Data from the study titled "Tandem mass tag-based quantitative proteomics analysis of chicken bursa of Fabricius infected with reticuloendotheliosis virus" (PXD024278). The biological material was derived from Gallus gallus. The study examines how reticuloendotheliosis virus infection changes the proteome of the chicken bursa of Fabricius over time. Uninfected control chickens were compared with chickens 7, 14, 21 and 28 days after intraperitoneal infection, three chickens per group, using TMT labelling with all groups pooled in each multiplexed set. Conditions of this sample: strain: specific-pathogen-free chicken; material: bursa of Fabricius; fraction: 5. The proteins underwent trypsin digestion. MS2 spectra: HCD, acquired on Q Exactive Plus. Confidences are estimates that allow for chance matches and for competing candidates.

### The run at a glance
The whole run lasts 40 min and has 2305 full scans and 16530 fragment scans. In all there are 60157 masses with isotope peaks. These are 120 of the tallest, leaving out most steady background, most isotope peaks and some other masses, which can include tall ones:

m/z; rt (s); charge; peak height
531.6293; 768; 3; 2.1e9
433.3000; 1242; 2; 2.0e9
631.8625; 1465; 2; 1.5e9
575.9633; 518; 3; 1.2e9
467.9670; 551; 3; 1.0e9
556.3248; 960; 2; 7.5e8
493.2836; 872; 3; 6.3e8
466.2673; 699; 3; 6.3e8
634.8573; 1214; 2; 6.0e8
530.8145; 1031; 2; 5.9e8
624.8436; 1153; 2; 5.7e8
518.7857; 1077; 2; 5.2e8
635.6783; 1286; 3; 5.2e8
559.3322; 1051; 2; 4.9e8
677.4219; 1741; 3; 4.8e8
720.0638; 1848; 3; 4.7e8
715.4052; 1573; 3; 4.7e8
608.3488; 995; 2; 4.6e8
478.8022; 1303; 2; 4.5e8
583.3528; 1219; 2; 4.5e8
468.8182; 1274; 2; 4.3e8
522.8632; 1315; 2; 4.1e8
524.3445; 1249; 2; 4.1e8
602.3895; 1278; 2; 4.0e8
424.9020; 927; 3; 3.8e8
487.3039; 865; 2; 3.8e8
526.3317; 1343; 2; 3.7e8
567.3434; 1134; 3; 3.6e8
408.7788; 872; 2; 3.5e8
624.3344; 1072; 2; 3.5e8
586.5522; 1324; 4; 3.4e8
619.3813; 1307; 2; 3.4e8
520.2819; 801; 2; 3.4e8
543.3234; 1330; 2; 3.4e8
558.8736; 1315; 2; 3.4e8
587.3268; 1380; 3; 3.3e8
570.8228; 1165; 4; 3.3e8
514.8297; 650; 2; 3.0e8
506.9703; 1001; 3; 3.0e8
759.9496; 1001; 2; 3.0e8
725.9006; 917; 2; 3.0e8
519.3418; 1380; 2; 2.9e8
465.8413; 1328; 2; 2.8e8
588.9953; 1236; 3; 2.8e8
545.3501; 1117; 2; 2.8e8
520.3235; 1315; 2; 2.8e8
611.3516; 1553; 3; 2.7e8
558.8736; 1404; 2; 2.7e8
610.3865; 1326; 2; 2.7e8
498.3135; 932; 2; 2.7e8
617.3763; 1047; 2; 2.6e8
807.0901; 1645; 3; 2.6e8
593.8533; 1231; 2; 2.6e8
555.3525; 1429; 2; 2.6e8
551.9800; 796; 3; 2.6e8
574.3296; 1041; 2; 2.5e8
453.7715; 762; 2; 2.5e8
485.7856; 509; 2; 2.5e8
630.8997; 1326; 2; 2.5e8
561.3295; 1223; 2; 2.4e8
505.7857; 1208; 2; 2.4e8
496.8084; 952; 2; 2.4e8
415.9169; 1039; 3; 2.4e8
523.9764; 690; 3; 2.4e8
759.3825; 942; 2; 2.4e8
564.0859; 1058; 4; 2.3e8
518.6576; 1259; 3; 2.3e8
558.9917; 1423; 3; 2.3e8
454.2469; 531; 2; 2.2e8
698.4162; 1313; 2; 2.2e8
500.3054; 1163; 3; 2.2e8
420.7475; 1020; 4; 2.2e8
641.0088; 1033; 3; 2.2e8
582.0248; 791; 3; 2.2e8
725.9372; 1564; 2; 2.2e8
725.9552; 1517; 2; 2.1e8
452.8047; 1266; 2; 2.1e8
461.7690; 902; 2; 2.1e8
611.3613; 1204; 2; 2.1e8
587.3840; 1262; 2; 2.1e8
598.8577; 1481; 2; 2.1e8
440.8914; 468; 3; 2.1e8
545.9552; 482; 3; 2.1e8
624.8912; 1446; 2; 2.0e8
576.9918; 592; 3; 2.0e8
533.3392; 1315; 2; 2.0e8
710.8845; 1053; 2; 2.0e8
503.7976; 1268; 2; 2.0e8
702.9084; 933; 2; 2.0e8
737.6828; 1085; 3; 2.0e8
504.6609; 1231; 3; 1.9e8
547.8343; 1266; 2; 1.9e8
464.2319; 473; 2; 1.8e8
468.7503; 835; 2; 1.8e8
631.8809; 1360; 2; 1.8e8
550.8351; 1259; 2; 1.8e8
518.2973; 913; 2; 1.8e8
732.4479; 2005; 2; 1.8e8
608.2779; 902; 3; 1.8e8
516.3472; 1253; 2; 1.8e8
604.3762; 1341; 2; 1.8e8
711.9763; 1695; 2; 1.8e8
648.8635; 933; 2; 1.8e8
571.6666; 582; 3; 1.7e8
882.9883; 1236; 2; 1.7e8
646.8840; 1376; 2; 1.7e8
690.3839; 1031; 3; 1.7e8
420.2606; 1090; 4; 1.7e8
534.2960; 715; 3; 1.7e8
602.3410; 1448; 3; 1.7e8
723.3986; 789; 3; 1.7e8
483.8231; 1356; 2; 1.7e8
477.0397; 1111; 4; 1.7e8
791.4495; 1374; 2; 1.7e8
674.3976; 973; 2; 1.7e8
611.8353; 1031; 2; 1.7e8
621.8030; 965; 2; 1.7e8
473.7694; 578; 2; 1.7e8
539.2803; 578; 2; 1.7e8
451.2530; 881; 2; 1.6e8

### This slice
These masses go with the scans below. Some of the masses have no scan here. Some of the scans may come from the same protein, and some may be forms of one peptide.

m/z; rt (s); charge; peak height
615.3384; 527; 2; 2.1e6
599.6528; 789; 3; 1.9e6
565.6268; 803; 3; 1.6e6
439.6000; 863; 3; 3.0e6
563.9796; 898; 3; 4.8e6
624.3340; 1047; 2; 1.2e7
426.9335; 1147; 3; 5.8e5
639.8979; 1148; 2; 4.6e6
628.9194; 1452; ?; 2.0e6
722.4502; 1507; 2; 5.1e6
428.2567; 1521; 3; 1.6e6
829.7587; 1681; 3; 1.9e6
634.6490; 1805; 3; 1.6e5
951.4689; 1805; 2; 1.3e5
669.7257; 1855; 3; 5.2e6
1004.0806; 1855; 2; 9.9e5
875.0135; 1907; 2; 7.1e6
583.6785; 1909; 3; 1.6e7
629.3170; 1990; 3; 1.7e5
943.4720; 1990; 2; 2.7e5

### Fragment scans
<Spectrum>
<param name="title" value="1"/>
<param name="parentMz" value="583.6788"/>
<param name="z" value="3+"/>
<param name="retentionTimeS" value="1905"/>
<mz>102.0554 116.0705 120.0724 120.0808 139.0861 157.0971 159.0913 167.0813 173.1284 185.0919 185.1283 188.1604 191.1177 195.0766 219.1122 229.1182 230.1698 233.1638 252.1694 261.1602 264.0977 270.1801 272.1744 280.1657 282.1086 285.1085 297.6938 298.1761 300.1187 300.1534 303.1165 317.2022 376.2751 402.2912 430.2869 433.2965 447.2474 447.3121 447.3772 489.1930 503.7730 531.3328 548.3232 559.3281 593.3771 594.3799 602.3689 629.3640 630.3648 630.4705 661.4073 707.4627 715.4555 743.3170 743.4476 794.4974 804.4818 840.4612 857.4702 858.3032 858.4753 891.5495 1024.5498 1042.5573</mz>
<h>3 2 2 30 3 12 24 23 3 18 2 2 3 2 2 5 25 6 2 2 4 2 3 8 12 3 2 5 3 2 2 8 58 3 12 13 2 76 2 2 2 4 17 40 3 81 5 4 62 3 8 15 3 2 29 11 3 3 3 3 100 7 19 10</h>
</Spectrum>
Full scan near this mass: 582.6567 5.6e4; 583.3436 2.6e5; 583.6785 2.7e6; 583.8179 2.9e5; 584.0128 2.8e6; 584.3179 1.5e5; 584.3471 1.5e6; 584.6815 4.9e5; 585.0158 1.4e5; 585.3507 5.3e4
Annotated peaks:
376.2751	y1
447.3121	y2
594.3799	y3
297.6938	y3(2+)
707.4627	y4
794.4974	y5
891.5495	y6
317.2022	b1
430.2869	b2
559.3281	b3
630.3648	b4
743.4476	b5
858.4753	b6
1042.5573	b8
840.4612	b6-H2O
1024.5498	b8-H2O
402.2912	a2
531.3328	a3
602.3689	a4
715.4555	a5
157.0971	int(PS-CO)
167.0813	int(PS-H2O)
185.0919	int(PS)
185.1283	int(AL)
191.1177	int(FA-CO)
219.1122	int(FA)
229.1182	int(LD)
233.1638	int(LF-CO)
261.1602	int(LF)
280.1657	int(PSL-H2O)
282.1086	int(DPS-H2O)
298.1761	int(PSL)
300.1187	int(DPS)
300.1534	int(ALD)
102.0554	imm(E)
120.0808	imm(F)
230.1698	whole tag
Leading candidate: (+229.16)-SLEALDPSLFAK(+229.16) (prob. 99%)

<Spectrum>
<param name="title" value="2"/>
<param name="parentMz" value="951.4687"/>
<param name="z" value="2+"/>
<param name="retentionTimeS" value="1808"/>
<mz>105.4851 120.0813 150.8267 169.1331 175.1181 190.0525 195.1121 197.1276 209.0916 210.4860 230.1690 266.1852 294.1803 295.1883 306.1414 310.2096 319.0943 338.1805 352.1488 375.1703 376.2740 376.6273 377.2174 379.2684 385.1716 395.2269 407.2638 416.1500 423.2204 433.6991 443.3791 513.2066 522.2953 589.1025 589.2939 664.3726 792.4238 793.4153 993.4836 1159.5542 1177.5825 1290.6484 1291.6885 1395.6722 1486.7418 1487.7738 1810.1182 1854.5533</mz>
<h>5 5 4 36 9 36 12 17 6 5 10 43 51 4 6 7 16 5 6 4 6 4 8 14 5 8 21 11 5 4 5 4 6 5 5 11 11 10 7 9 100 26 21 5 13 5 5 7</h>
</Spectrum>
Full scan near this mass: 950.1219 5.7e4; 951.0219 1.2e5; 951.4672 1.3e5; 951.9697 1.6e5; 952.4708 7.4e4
Annotated peaks:
175.1181	y1
338.1805	y2
522.2953	y4
664.3726	y6
793.4153	y7
993.4836	y9
1177.5825	y11
589.2939	y11(2+)
1290.6484	y12
792.4238	y15(2+)
190.0525	b1
319.0943	b2
416.1500	b3
513.2066	b4
1159.5542	y11-H2O
352.1488	b3-CH4SO
169.1331	int(PV-CO)
195.1121	int(PP)
197.1276	int(PV)
294.1803	int(PPV)
310.2096	int(PVL)
385.1716	int(PSAE)
407.2638	int(PPVL)
423.2204	int(EPPV)
Leading candidate: (+42.01)-M(+15.99)EPPVLPSAEEAAALYR (prob. 99%)

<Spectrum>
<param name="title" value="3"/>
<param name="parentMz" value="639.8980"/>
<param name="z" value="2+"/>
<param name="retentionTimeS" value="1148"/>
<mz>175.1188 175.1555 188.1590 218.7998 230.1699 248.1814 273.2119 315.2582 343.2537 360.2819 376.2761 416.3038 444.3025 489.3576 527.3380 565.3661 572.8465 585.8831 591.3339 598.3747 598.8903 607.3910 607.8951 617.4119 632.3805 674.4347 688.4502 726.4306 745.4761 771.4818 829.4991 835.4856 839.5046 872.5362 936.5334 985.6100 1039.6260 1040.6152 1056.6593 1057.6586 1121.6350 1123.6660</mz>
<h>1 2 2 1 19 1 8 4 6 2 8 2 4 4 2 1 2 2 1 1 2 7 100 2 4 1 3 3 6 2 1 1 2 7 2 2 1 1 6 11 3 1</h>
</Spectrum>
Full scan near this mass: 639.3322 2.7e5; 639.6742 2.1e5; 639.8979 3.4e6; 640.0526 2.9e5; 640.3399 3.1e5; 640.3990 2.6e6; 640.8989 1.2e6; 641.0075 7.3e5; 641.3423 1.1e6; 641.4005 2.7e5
Annotated peaks:
376.2761	y1
489.3576	y2
617.4119	y3
688.4502	y4
835.4856	y5
936.5334	y6
343.2537	b1
444.3025	b2
591.3339	b3
872.5362	y6-CH4SO
527.3380	b3-CH4SO
598.3747	b4-CH4SO
726.4306	b5-CH4SO
315.2582	a1
416.3038	a2
607.8951	precursor-CH4SO(2+)
230.1699	whole tag
Leading candidate: (+229.16)-LTM(+15.99)AQLK(+229.16) (prob. 90%) / (+229.16)-LTM(+15.99)AQIK(+229.16) (prob. 10%)
Mass alone cannot separate the I and L versions.

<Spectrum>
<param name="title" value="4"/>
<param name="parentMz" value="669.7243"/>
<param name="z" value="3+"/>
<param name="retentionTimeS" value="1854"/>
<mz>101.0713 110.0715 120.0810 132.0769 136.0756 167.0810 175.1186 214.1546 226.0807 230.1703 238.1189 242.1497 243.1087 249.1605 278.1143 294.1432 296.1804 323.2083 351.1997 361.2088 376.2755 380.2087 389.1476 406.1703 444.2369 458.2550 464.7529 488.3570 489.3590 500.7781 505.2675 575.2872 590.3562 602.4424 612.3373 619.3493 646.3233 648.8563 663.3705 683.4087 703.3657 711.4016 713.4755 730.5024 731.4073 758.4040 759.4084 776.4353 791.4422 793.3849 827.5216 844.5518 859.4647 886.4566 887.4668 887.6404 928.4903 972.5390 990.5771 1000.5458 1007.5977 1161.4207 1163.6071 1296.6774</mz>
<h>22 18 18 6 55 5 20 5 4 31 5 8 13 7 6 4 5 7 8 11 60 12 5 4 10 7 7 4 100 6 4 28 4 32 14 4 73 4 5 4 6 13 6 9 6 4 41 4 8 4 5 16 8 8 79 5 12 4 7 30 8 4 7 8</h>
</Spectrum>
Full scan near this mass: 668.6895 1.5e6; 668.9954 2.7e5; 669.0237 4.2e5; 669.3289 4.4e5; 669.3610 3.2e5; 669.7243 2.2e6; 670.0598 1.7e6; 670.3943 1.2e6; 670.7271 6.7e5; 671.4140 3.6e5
Annotated peaks:
376.2755	y1
489.3590	y2
602.4424	y3
730.5024	y4
844.5518	y5
575.2872	b3
646.3233	b4
759.4084	b5
887.4668	b6
1000.5458	b7
1163.6071	b8
713.4755	y4-NH3
827.5216	y5-NH3
990.5771	y6-NH3
214.1546	int(LQ-CO)
242.1497	int(LQ)
243.1087	int(NQ)
278.1143	int(YN)
406.1703	int(YNQ)
101.0713	imm(Q)
136.0756	imm(Y)
230.1703	whole tag
Leading candidate: (+229.16)-TEDALQLYNQIIK(+229.16) (prob. 99%)

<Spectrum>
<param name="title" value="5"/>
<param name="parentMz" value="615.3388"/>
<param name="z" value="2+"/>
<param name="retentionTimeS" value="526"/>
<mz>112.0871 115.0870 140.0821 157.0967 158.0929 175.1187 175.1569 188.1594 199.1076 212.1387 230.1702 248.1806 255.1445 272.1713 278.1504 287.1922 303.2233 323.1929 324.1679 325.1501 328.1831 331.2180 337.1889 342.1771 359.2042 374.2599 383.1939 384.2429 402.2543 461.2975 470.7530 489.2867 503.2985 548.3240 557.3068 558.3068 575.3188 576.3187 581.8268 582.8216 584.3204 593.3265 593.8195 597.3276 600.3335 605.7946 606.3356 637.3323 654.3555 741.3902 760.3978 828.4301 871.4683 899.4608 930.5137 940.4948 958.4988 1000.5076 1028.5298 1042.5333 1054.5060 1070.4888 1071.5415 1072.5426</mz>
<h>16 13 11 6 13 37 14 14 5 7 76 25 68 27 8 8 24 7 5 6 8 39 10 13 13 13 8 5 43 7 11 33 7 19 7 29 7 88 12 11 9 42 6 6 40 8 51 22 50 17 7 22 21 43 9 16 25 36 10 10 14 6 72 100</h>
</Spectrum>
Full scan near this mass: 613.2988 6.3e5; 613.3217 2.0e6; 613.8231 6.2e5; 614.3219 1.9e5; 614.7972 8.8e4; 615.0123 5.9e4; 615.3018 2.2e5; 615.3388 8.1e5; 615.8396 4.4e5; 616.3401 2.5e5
Annotated peaks:
175.1187	y1
272.1713	y2
359.2042	y3
557.3068	y5
654.3555	y6
741.3902	y7
828.4301	y8
899.4608	y9
331.2180	b1
402.2543	b2
489.2867	b3
576.3187	b4
871.4683	b7
958.4988	b8
158.0929	y1-NH3
255.1445	y2-NH3
342.1771	y3-NH3
637.3323	y6-NH3
384.2429	b2-H2O
558.3068	b4-H2O
940.4948	b8-H2O
303.2233	a1
374.2599	a2
461.2975	a3
548.3240	a4
930.5137	a8
606.3356	precursor-H2O(2+)
199.1076	int(PT)
383.1939	int(SPPT)
112.0871	imm(R-NH3)
230.1702	whole tag
Leading candidate: (+229.16)-TASSPPTSPR (prob. 99%)

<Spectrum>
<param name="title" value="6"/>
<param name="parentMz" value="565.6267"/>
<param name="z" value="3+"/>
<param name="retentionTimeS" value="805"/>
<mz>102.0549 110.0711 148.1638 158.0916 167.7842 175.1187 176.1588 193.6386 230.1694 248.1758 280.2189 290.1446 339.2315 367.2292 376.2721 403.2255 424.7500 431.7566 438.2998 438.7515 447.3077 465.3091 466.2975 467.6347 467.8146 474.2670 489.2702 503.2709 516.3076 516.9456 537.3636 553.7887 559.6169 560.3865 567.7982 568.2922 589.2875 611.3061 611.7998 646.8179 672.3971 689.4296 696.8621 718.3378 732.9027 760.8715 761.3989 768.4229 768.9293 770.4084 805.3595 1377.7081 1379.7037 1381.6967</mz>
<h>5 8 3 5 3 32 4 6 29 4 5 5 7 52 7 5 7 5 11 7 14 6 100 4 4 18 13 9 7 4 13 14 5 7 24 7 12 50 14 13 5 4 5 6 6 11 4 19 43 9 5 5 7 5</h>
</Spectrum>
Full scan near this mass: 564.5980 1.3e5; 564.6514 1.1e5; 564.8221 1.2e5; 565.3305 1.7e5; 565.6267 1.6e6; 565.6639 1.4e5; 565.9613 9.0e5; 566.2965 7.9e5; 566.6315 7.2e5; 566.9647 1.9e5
Annotated peaks:
175.1187	y1
290.1446	y2
403.2255	y3
474.2670	y4
589.2875	y5
718.3378	y6
805.3595	y7
193.6386	b1(2+)
689.4296	b4
489.2702	b7(2+)
553.7887	b8(2+)
611.3061	b9(2+)
646.8179	b10(2+)
760.8715	b12(2+)
158.0916	y1-NH3
516.3076	b2-NH3
672.3971	b4-NH3
559.6169	precursor-H2O(3+)
102.0549	imm(E)
230.1694	whole tag
Leading candidate: (+229.16)-RFVGNSSEDALDR (prob. 99%)

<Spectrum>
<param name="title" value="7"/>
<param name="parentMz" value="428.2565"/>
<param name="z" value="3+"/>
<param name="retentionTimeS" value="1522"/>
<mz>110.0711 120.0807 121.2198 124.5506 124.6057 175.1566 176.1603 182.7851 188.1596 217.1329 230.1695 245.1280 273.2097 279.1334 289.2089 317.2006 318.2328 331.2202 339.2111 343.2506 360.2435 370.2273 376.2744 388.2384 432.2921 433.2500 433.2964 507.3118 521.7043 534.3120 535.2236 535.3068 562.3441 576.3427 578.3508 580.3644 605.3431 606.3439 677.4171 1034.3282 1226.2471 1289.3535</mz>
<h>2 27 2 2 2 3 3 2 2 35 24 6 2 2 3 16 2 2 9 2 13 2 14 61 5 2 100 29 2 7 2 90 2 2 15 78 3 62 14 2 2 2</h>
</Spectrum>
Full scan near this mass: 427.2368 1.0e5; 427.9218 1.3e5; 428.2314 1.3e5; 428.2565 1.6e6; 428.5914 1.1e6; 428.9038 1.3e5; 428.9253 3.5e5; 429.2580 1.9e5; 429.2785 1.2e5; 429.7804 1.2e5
Annotated peaks:
376.2744	y1
433.2964	y2
580.3644	y3
677.4171	y4
339.2111	y4(2+)
317.2006	b1
388.2384	b2
535.3068	b3
606.3439	b4
370.2273	b2-H2O
289.2089	a1
360.2435	a2
507.3118	a3
578.3508	a4
217.1329	int(PF-CO)
245.1280	int(PF)
120.0807	imm(F)
230.1695	whole tag
Leading candidate: (+229.16)-SAFAPFGK(+229.16) (prob. 99%)

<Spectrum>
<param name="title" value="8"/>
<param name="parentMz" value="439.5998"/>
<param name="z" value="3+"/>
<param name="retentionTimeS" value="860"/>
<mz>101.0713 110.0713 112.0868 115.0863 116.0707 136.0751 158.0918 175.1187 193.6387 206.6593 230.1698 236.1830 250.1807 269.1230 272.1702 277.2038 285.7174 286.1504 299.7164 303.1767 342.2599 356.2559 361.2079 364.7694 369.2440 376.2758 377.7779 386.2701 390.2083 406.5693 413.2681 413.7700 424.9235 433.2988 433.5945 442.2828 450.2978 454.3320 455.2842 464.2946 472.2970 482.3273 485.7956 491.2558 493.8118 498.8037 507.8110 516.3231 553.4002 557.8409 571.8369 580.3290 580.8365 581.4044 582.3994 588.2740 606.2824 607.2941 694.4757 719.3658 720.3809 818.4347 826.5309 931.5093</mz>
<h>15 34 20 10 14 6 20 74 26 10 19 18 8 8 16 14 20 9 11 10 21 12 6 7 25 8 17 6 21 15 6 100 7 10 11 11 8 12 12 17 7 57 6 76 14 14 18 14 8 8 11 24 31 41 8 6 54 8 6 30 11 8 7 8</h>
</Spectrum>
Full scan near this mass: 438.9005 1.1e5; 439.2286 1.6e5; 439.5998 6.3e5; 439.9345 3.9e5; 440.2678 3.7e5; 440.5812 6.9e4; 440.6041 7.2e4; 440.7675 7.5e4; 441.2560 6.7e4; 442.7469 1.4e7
Annotated peaks:
175.1187	y1
303.1767	y2
390.2083	y3
491.2558	y4
606.2824	y5
719.3658	y6
818.4347	y7
931.5093	y8
386.2701	b1
193.6387	b1(2+)
250.1807	b2(2+)
299.7164	b3(2+)
356.2559	b4(2+)
826.5309	b5
413.7700	b5(2+)
464.2946	b6(2+)
507.8110	b7(2+)
571.8369	b8(2+)
158.0918	y1-NH3
286.1504	y2-NH3
588.2740	y5-H2O
482.3273	b2-NH3
694.4757	b4-NH3
455.2842	b6-H2O(2+)
498.8037	b7-H2O(2+)
433.5945	precursor-H2O(3+)
101.0713	imm(Q)
112.0868	imm(R-NH3)
230.1698	whole tag
Leading candidate: (+229.16)-RLVLDTSQR (prob. 99%)

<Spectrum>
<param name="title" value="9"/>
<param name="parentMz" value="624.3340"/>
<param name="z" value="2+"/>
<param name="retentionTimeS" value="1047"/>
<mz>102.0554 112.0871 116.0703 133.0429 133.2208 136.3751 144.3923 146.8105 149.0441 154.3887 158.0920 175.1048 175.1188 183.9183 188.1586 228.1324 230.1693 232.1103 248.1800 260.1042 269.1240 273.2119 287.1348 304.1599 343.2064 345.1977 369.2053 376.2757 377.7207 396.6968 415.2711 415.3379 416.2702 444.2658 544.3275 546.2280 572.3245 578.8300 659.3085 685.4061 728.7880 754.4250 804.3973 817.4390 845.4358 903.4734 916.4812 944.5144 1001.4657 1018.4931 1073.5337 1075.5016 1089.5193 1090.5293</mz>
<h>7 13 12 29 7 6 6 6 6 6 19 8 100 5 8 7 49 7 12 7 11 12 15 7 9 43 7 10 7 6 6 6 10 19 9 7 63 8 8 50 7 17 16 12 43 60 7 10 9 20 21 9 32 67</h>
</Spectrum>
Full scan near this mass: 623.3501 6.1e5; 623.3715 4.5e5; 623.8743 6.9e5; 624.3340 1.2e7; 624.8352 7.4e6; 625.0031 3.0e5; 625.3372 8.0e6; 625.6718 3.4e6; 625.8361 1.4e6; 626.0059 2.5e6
Annotated peaks:
175.1188	y1
304.1599	y2
804.3973	y6
903.4734	y7
345.1977	b1
444.2658	b2
572.3245	b3
685.4061	b4
845.4358	b5
944.5144	b6
1073.5337	b7
158.0920	y1-NH3
287.1348	y2-NH3
546.2280	y4-NH3
659.3085	y5-NH3
416.2702	a2
544.3275	a3
817.4390	a5
228.1324	int(VQ)
232.1103	int(C(+57.02)V-CO)
260.1042	int(C(+57.02)V)
102.0554	imm(E)
112.0871	imm(R-NH3)
133.0429	imm(C(cam))
230.1693	whole tag
Leading candidate: (+229.16)-DVQLC(+57.02)VER (prob. 99%)

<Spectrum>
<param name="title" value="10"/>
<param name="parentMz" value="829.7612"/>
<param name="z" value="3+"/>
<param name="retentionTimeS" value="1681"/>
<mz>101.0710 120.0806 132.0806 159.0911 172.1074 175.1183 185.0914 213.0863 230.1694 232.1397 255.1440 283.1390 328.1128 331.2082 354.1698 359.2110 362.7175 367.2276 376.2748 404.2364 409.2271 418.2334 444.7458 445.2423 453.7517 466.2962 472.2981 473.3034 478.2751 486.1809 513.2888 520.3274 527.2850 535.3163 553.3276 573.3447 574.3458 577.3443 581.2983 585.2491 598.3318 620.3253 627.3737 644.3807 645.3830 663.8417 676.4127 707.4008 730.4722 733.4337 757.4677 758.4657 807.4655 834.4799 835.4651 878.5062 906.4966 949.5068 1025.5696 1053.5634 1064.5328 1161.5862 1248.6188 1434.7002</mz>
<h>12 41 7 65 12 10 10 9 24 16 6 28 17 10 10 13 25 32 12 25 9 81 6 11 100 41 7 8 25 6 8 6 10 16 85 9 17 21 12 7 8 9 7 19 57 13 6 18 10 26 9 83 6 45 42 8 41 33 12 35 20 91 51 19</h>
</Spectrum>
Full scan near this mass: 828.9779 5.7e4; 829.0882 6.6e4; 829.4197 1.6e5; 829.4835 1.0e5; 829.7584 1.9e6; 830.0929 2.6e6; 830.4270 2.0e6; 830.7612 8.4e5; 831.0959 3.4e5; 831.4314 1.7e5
Annotated peaks:
175.1183	y1
232.1397	y2
331.2082	y3
478.2751	y4
577.3443	y5
676.4127	y6
733.4337	y7
834.4799	y8
949.5068	y9
1064.5328	y10
1161.5862	y11
581.2983	y11(2+)
1248.6188	y12
1434.7002	y13
367.2276	b1
466.2962	b2
553.3276	b3
707.4008	b5
835.4651	b6
418.2334	b6(2+)
906.4966	b7
453.7517	b7(2+)
1053.5634	b8
527.2850	b8(2+)
620.3253	b9(2+)
663.8417	b10(2+)
535.3163	b3-H2O
409.2271	b6-H2O(2+)
444.7458	b7-H2O(2+)
445.2423	b7-NH3(2+)
807.4655	a6
878.5062	a7
1025.5696	a8
185.0914	int(SP)
213.0863	int(PD)
283.1390	int(PGQ)
328.1128	int(PDD)
486.1809	int(PDDTG)
585.2491	int(PDDTGV)
101.0710	imm(Q)
120.0806	imm(F)
159.0911	imm(W)
230.1694	whole tag
Leading candidate: (+229.16)-HVSPGQAFWSPDDTGVVFVGR (prob. 99%)

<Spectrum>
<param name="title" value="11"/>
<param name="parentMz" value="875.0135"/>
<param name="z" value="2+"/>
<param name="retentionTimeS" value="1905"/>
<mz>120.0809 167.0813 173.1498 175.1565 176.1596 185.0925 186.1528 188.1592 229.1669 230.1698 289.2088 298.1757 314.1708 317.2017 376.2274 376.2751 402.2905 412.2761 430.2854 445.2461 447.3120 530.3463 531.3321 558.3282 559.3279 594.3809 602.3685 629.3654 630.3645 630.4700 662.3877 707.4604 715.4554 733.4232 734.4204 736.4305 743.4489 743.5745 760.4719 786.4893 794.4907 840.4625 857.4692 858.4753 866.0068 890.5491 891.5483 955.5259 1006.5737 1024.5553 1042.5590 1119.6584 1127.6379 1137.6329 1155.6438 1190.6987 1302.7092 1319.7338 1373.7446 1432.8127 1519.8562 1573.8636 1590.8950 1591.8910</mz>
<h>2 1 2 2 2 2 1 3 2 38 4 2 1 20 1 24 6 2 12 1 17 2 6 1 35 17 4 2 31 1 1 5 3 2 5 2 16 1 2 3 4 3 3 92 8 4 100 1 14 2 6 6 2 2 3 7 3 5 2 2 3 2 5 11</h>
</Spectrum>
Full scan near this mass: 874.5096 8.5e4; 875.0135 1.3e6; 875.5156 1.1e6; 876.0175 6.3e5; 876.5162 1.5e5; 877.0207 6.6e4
Same neutral mass as scan 1, in a different charge state and at about the same time. Recurring here: that scan's b6, b8, y1, y2, y3, y4, y5 and y6.
Annotated peaks:
376.2751	y1
447.3120	y2
594.3809	y3
707.4604	y4
794.4907	y5
891.5483	y6
1006.5737	y7
1119.6584	y8
1190.6987	y9
1319.7338	y10
1432.8127	y11
317.2017	b1
430.2854	b2
559.3279	b3
630.3645	b4
743.4489	b5
858.4753	b6
955.5259	b7
1042.5590	b8
1155.6438	b9
1302.7092	b10
1373.7446	b11
412.2761	b2-H2O
840.4625	b6-H2O
1024.5553	b8-H2O
1137.6329	b9-H2O
289.2088	a1
402.2905	a2
531.3321	a3
602.3685	a4
715.4554	a5
866.0068	precursor-H2O(2+)
167.0813	int(PS-H2O)
185.0925	int(PS)
298.1757	int(PSL)
314.1708	int(LEA)
445.2461	int(PSLF)
120.0809	imm(F)
230.1698	whole tag
Leading candidate: (+229.16)-SLEALDPSLFAK(+229.16) (prob. 99%)

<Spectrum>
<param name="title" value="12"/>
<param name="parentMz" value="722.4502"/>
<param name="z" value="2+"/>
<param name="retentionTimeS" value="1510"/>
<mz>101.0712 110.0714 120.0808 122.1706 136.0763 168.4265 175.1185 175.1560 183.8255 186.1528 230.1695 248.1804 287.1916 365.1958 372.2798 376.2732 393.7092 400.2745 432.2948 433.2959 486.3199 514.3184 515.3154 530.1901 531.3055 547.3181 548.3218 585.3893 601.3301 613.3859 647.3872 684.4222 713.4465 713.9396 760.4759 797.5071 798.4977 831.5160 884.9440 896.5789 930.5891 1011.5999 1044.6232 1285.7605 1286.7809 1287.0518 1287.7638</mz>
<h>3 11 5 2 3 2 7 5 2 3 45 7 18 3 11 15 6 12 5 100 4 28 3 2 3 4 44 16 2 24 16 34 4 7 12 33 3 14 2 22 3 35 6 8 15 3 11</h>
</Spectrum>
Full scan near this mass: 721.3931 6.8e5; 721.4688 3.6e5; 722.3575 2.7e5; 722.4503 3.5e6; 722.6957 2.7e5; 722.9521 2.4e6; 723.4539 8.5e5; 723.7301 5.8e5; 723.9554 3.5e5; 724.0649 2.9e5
Annotated peaks:
376.2732	y1
831.5160	y6
930.5891	y7
1044.6232	y8
287.1916	b1
400.2745	b2
514.3184	b3
613.3859	b4
372.2798	a2
486.3199	a3
585.3893	a4
713.4465	precursor-H2O(2+)
713.9396	precursor-NH3(2+)
230.1695	whole tag
Leading candidate: (+229.16)-GINVGIGEVK(+229.16) (prob. 70%)

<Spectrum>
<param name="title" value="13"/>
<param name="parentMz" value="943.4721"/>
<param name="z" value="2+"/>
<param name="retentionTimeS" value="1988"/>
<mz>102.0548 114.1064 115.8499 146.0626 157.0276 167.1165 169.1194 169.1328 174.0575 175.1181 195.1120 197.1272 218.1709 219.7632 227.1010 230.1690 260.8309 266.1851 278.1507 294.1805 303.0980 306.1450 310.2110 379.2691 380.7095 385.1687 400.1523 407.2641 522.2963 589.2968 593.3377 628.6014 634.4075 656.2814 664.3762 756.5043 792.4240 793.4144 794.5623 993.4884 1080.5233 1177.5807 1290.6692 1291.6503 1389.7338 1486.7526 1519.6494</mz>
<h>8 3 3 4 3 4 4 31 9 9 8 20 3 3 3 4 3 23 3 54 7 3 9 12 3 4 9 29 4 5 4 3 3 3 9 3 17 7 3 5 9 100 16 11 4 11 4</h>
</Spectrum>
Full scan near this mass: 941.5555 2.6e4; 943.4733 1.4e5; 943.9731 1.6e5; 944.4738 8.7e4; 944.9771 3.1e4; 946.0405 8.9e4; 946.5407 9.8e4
Against scan 2, this peptide measures about 15.99 Da lighter. The peaks in common include scan 2's y4, y6, y7, y9, y11, y11(2+), y12 and y15(2+). Shifted by that mass: scan 2's b1 to 174.0575, b2 to 303.0980, b3 to 400.1523.
Annotated peaks:
175.1181	y1
522.2963	y4
593.3377	y5
664.3762	y6
793.4144	y7
993.4884	y9
1080.5233	y10
1177.5807	y11
589.2968	y11(2+)
1290.6692	y12
1389.7338	y13
792.4240	y15(2+)
174.0575	b1
303.0980	b2
400.1523	b3
146.0626	a1
167.1165	int(PP-CO)
169.1328	int(PV-CO)
195.1120	int(PP)
197.1272	int(PV)
227.1010	int(EP)
294.1805	int(PPV)
310.2110	int(PVL)
385.1687	int(PSAE)
407.2641	int(PPVL)
102.0548	imm(E)
Leading candidate: (+42.01)-MEPPVLPSAEEAAALYR (prob. 99%)

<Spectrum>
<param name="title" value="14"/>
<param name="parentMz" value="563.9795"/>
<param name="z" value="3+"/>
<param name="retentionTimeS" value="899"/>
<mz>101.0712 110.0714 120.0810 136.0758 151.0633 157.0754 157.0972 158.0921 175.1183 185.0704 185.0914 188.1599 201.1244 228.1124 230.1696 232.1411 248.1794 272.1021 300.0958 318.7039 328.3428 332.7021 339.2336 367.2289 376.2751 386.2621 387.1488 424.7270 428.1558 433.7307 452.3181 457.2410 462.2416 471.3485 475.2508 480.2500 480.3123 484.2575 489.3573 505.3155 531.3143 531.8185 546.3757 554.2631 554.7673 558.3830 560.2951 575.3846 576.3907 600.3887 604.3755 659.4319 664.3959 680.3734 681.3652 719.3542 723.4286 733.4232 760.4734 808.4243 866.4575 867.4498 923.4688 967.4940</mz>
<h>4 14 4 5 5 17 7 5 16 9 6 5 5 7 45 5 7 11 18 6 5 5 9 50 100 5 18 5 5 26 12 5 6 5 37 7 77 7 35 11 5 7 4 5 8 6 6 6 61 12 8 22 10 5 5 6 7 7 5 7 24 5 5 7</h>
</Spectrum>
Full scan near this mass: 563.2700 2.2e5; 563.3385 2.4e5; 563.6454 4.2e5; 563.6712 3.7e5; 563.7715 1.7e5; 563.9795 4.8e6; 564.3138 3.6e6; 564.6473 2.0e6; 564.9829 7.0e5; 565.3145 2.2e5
Annotated peaks:
376.2751	y1
489.3573	y2
576.3907	y3
723.4286	y4
367.2289	b1
480.3123	b2
664.3959	b4
332.7021	b4(2+)
866.4575	b6
433.7307	b6(2+)
967.4940	b7
484.2575	b7(2+)
471.3485	y2-H2O
558.3830	y3-H2O
659.4319	y4-CH4SO
760.4734	y5-CH4SO
733.4232	b5-H2O
424.7270	b6-H2O(2+)
475.2508	b7-H2O(2+)
339.2336	a1
452.3181	a2
157.0972	int(PS-CO)
185.0914	int(PS)
201.1244	int(SL)
387.1488	int(PSSD)
110.0714	imm(H)
230.1696	whole tag
Leading candidate: (+229.16)-HLPSSDTM(+15.99)SLK(+229.16) (prob. 99%)

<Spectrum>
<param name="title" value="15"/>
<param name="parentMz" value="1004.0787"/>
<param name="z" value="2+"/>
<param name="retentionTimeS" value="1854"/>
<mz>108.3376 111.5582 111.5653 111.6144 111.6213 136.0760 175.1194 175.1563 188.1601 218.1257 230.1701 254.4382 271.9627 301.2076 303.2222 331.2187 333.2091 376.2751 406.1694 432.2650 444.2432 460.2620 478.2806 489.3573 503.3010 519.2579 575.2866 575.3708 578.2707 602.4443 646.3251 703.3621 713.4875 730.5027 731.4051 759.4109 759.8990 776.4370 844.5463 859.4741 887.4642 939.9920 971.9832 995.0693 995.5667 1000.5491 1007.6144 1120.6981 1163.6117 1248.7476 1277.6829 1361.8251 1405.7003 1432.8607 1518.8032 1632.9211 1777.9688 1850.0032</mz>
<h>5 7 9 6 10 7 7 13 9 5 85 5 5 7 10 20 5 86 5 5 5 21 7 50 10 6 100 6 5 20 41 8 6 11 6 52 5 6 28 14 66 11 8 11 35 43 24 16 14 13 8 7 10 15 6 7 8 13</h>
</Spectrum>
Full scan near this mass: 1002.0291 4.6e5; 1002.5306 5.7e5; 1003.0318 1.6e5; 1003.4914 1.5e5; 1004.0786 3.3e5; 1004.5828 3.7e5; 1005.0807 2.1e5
Same neutral mass as scan 4, in a different charge state and at about the same time. The peaks in common include that scan's b6, b7, b8, y1, y2, y3, y4 and y5.
Annotated peaks:
376.2751	y1
489.3573	y2
602.4443	y3
730.5027	y4
844.5463	y5
1007.6144	y6
1120.6981	y7
1248.7476	y8
1361.8251	y9
1432.8607	y10
331.2187	b1
460.2620	b2
575.2866	b3
646.3251	b4
759.4109	b5
887.4642	b6
1000.5491	b7
1163.6117	b8
1405.7003	b10
1518.8032	b11
713.4875	y4-NH3
303.2222	a1
432.2650	a2
859.4741	a6
995.0693	precursor-H2O(2+)
995.5667	precursor-NH3(2+)
406.1694	int(YNQ)
519.2579	int(QLYN)
136.0760	imm(Y)
230.1701	whole tag
Leading candidate: (+229.16)-TEDALQLYNQIIK(+229.16) (prob. 99%)

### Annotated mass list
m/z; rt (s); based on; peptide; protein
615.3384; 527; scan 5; (+229.16)-TASSPPTSPR; SRP72
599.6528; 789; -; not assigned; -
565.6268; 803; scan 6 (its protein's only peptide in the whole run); (+229.16)-RFVGNSSEDALDR; SLC9A6 (rests on one peptide)
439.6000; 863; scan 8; (+229.16)-RLVLDTSQR; APEH
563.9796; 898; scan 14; (+229.16)-HLPSSDTM(+15.99)SLK(+229.16); SRP72
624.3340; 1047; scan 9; (+229.16)-DVQLC(+57.02)VER; APEH
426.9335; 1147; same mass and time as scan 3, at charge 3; (+229.16)-LTM(+15.99)AQLK(+229.16); SRP72
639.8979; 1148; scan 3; (+229.16)-LTM(+15.99)AQLK(+229.16); SRP72
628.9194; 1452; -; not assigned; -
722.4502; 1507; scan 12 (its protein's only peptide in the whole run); (+229.16)-GINVGIGEVK(+229.16) (uncertain); WLS, if the peptide is right (rests on one peptide)
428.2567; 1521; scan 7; (+229.16)-SAFAPFGK(+229.16); TIAL1
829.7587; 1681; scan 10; (+229.16)-HVSPGQAFWSPDDTGVVFVGR; APEH
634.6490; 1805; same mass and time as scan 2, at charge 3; (+42.01)-M(+15.99)EPPVLPSAEEAAALYR; APEH
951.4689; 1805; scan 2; (+42.01)-M(+15.99)EPPVLPSAEEAAALYR; APEH
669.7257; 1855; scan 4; (+229.16)-TEDALQLYNQIIK(+229.16); SRP72
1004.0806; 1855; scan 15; (+229.16)-TEDALQLYNQIIK(+229.16); SRP72
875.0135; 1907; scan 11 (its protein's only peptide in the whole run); (+229.16)-SLEALDPSLFAK(+229.16); SF3A3 (rests on one peptide)
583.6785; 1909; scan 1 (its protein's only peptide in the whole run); (+229.16)-SLEALDPSLFAK(+229.16); SF3A3 (rests on one peptide)
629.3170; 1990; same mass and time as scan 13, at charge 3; (+42.01)-MEPPVLPSAEEAAALYR; APEH
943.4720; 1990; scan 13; (+42.01)-MEPPVLPSAEEAAALYR; APEH

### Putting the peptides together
- Scans 2, 8, 9, 10 and 13: 4 peptides of Acylamino-acid-releasing enzyme (APEH, A0A8V1A3L3). These scans cover residues 1-17, 245-265, 385-393 and 572-579 of its 742 residues.
- Scans 3, 4, 5, 14 and 15: 4 peptides of Signal recognition particle subunit SRP72 (SRP72, A0A8V0XLE4). These scans cover residues 243-255, 378-384, 506-516 and 619-628 of its 671 residues.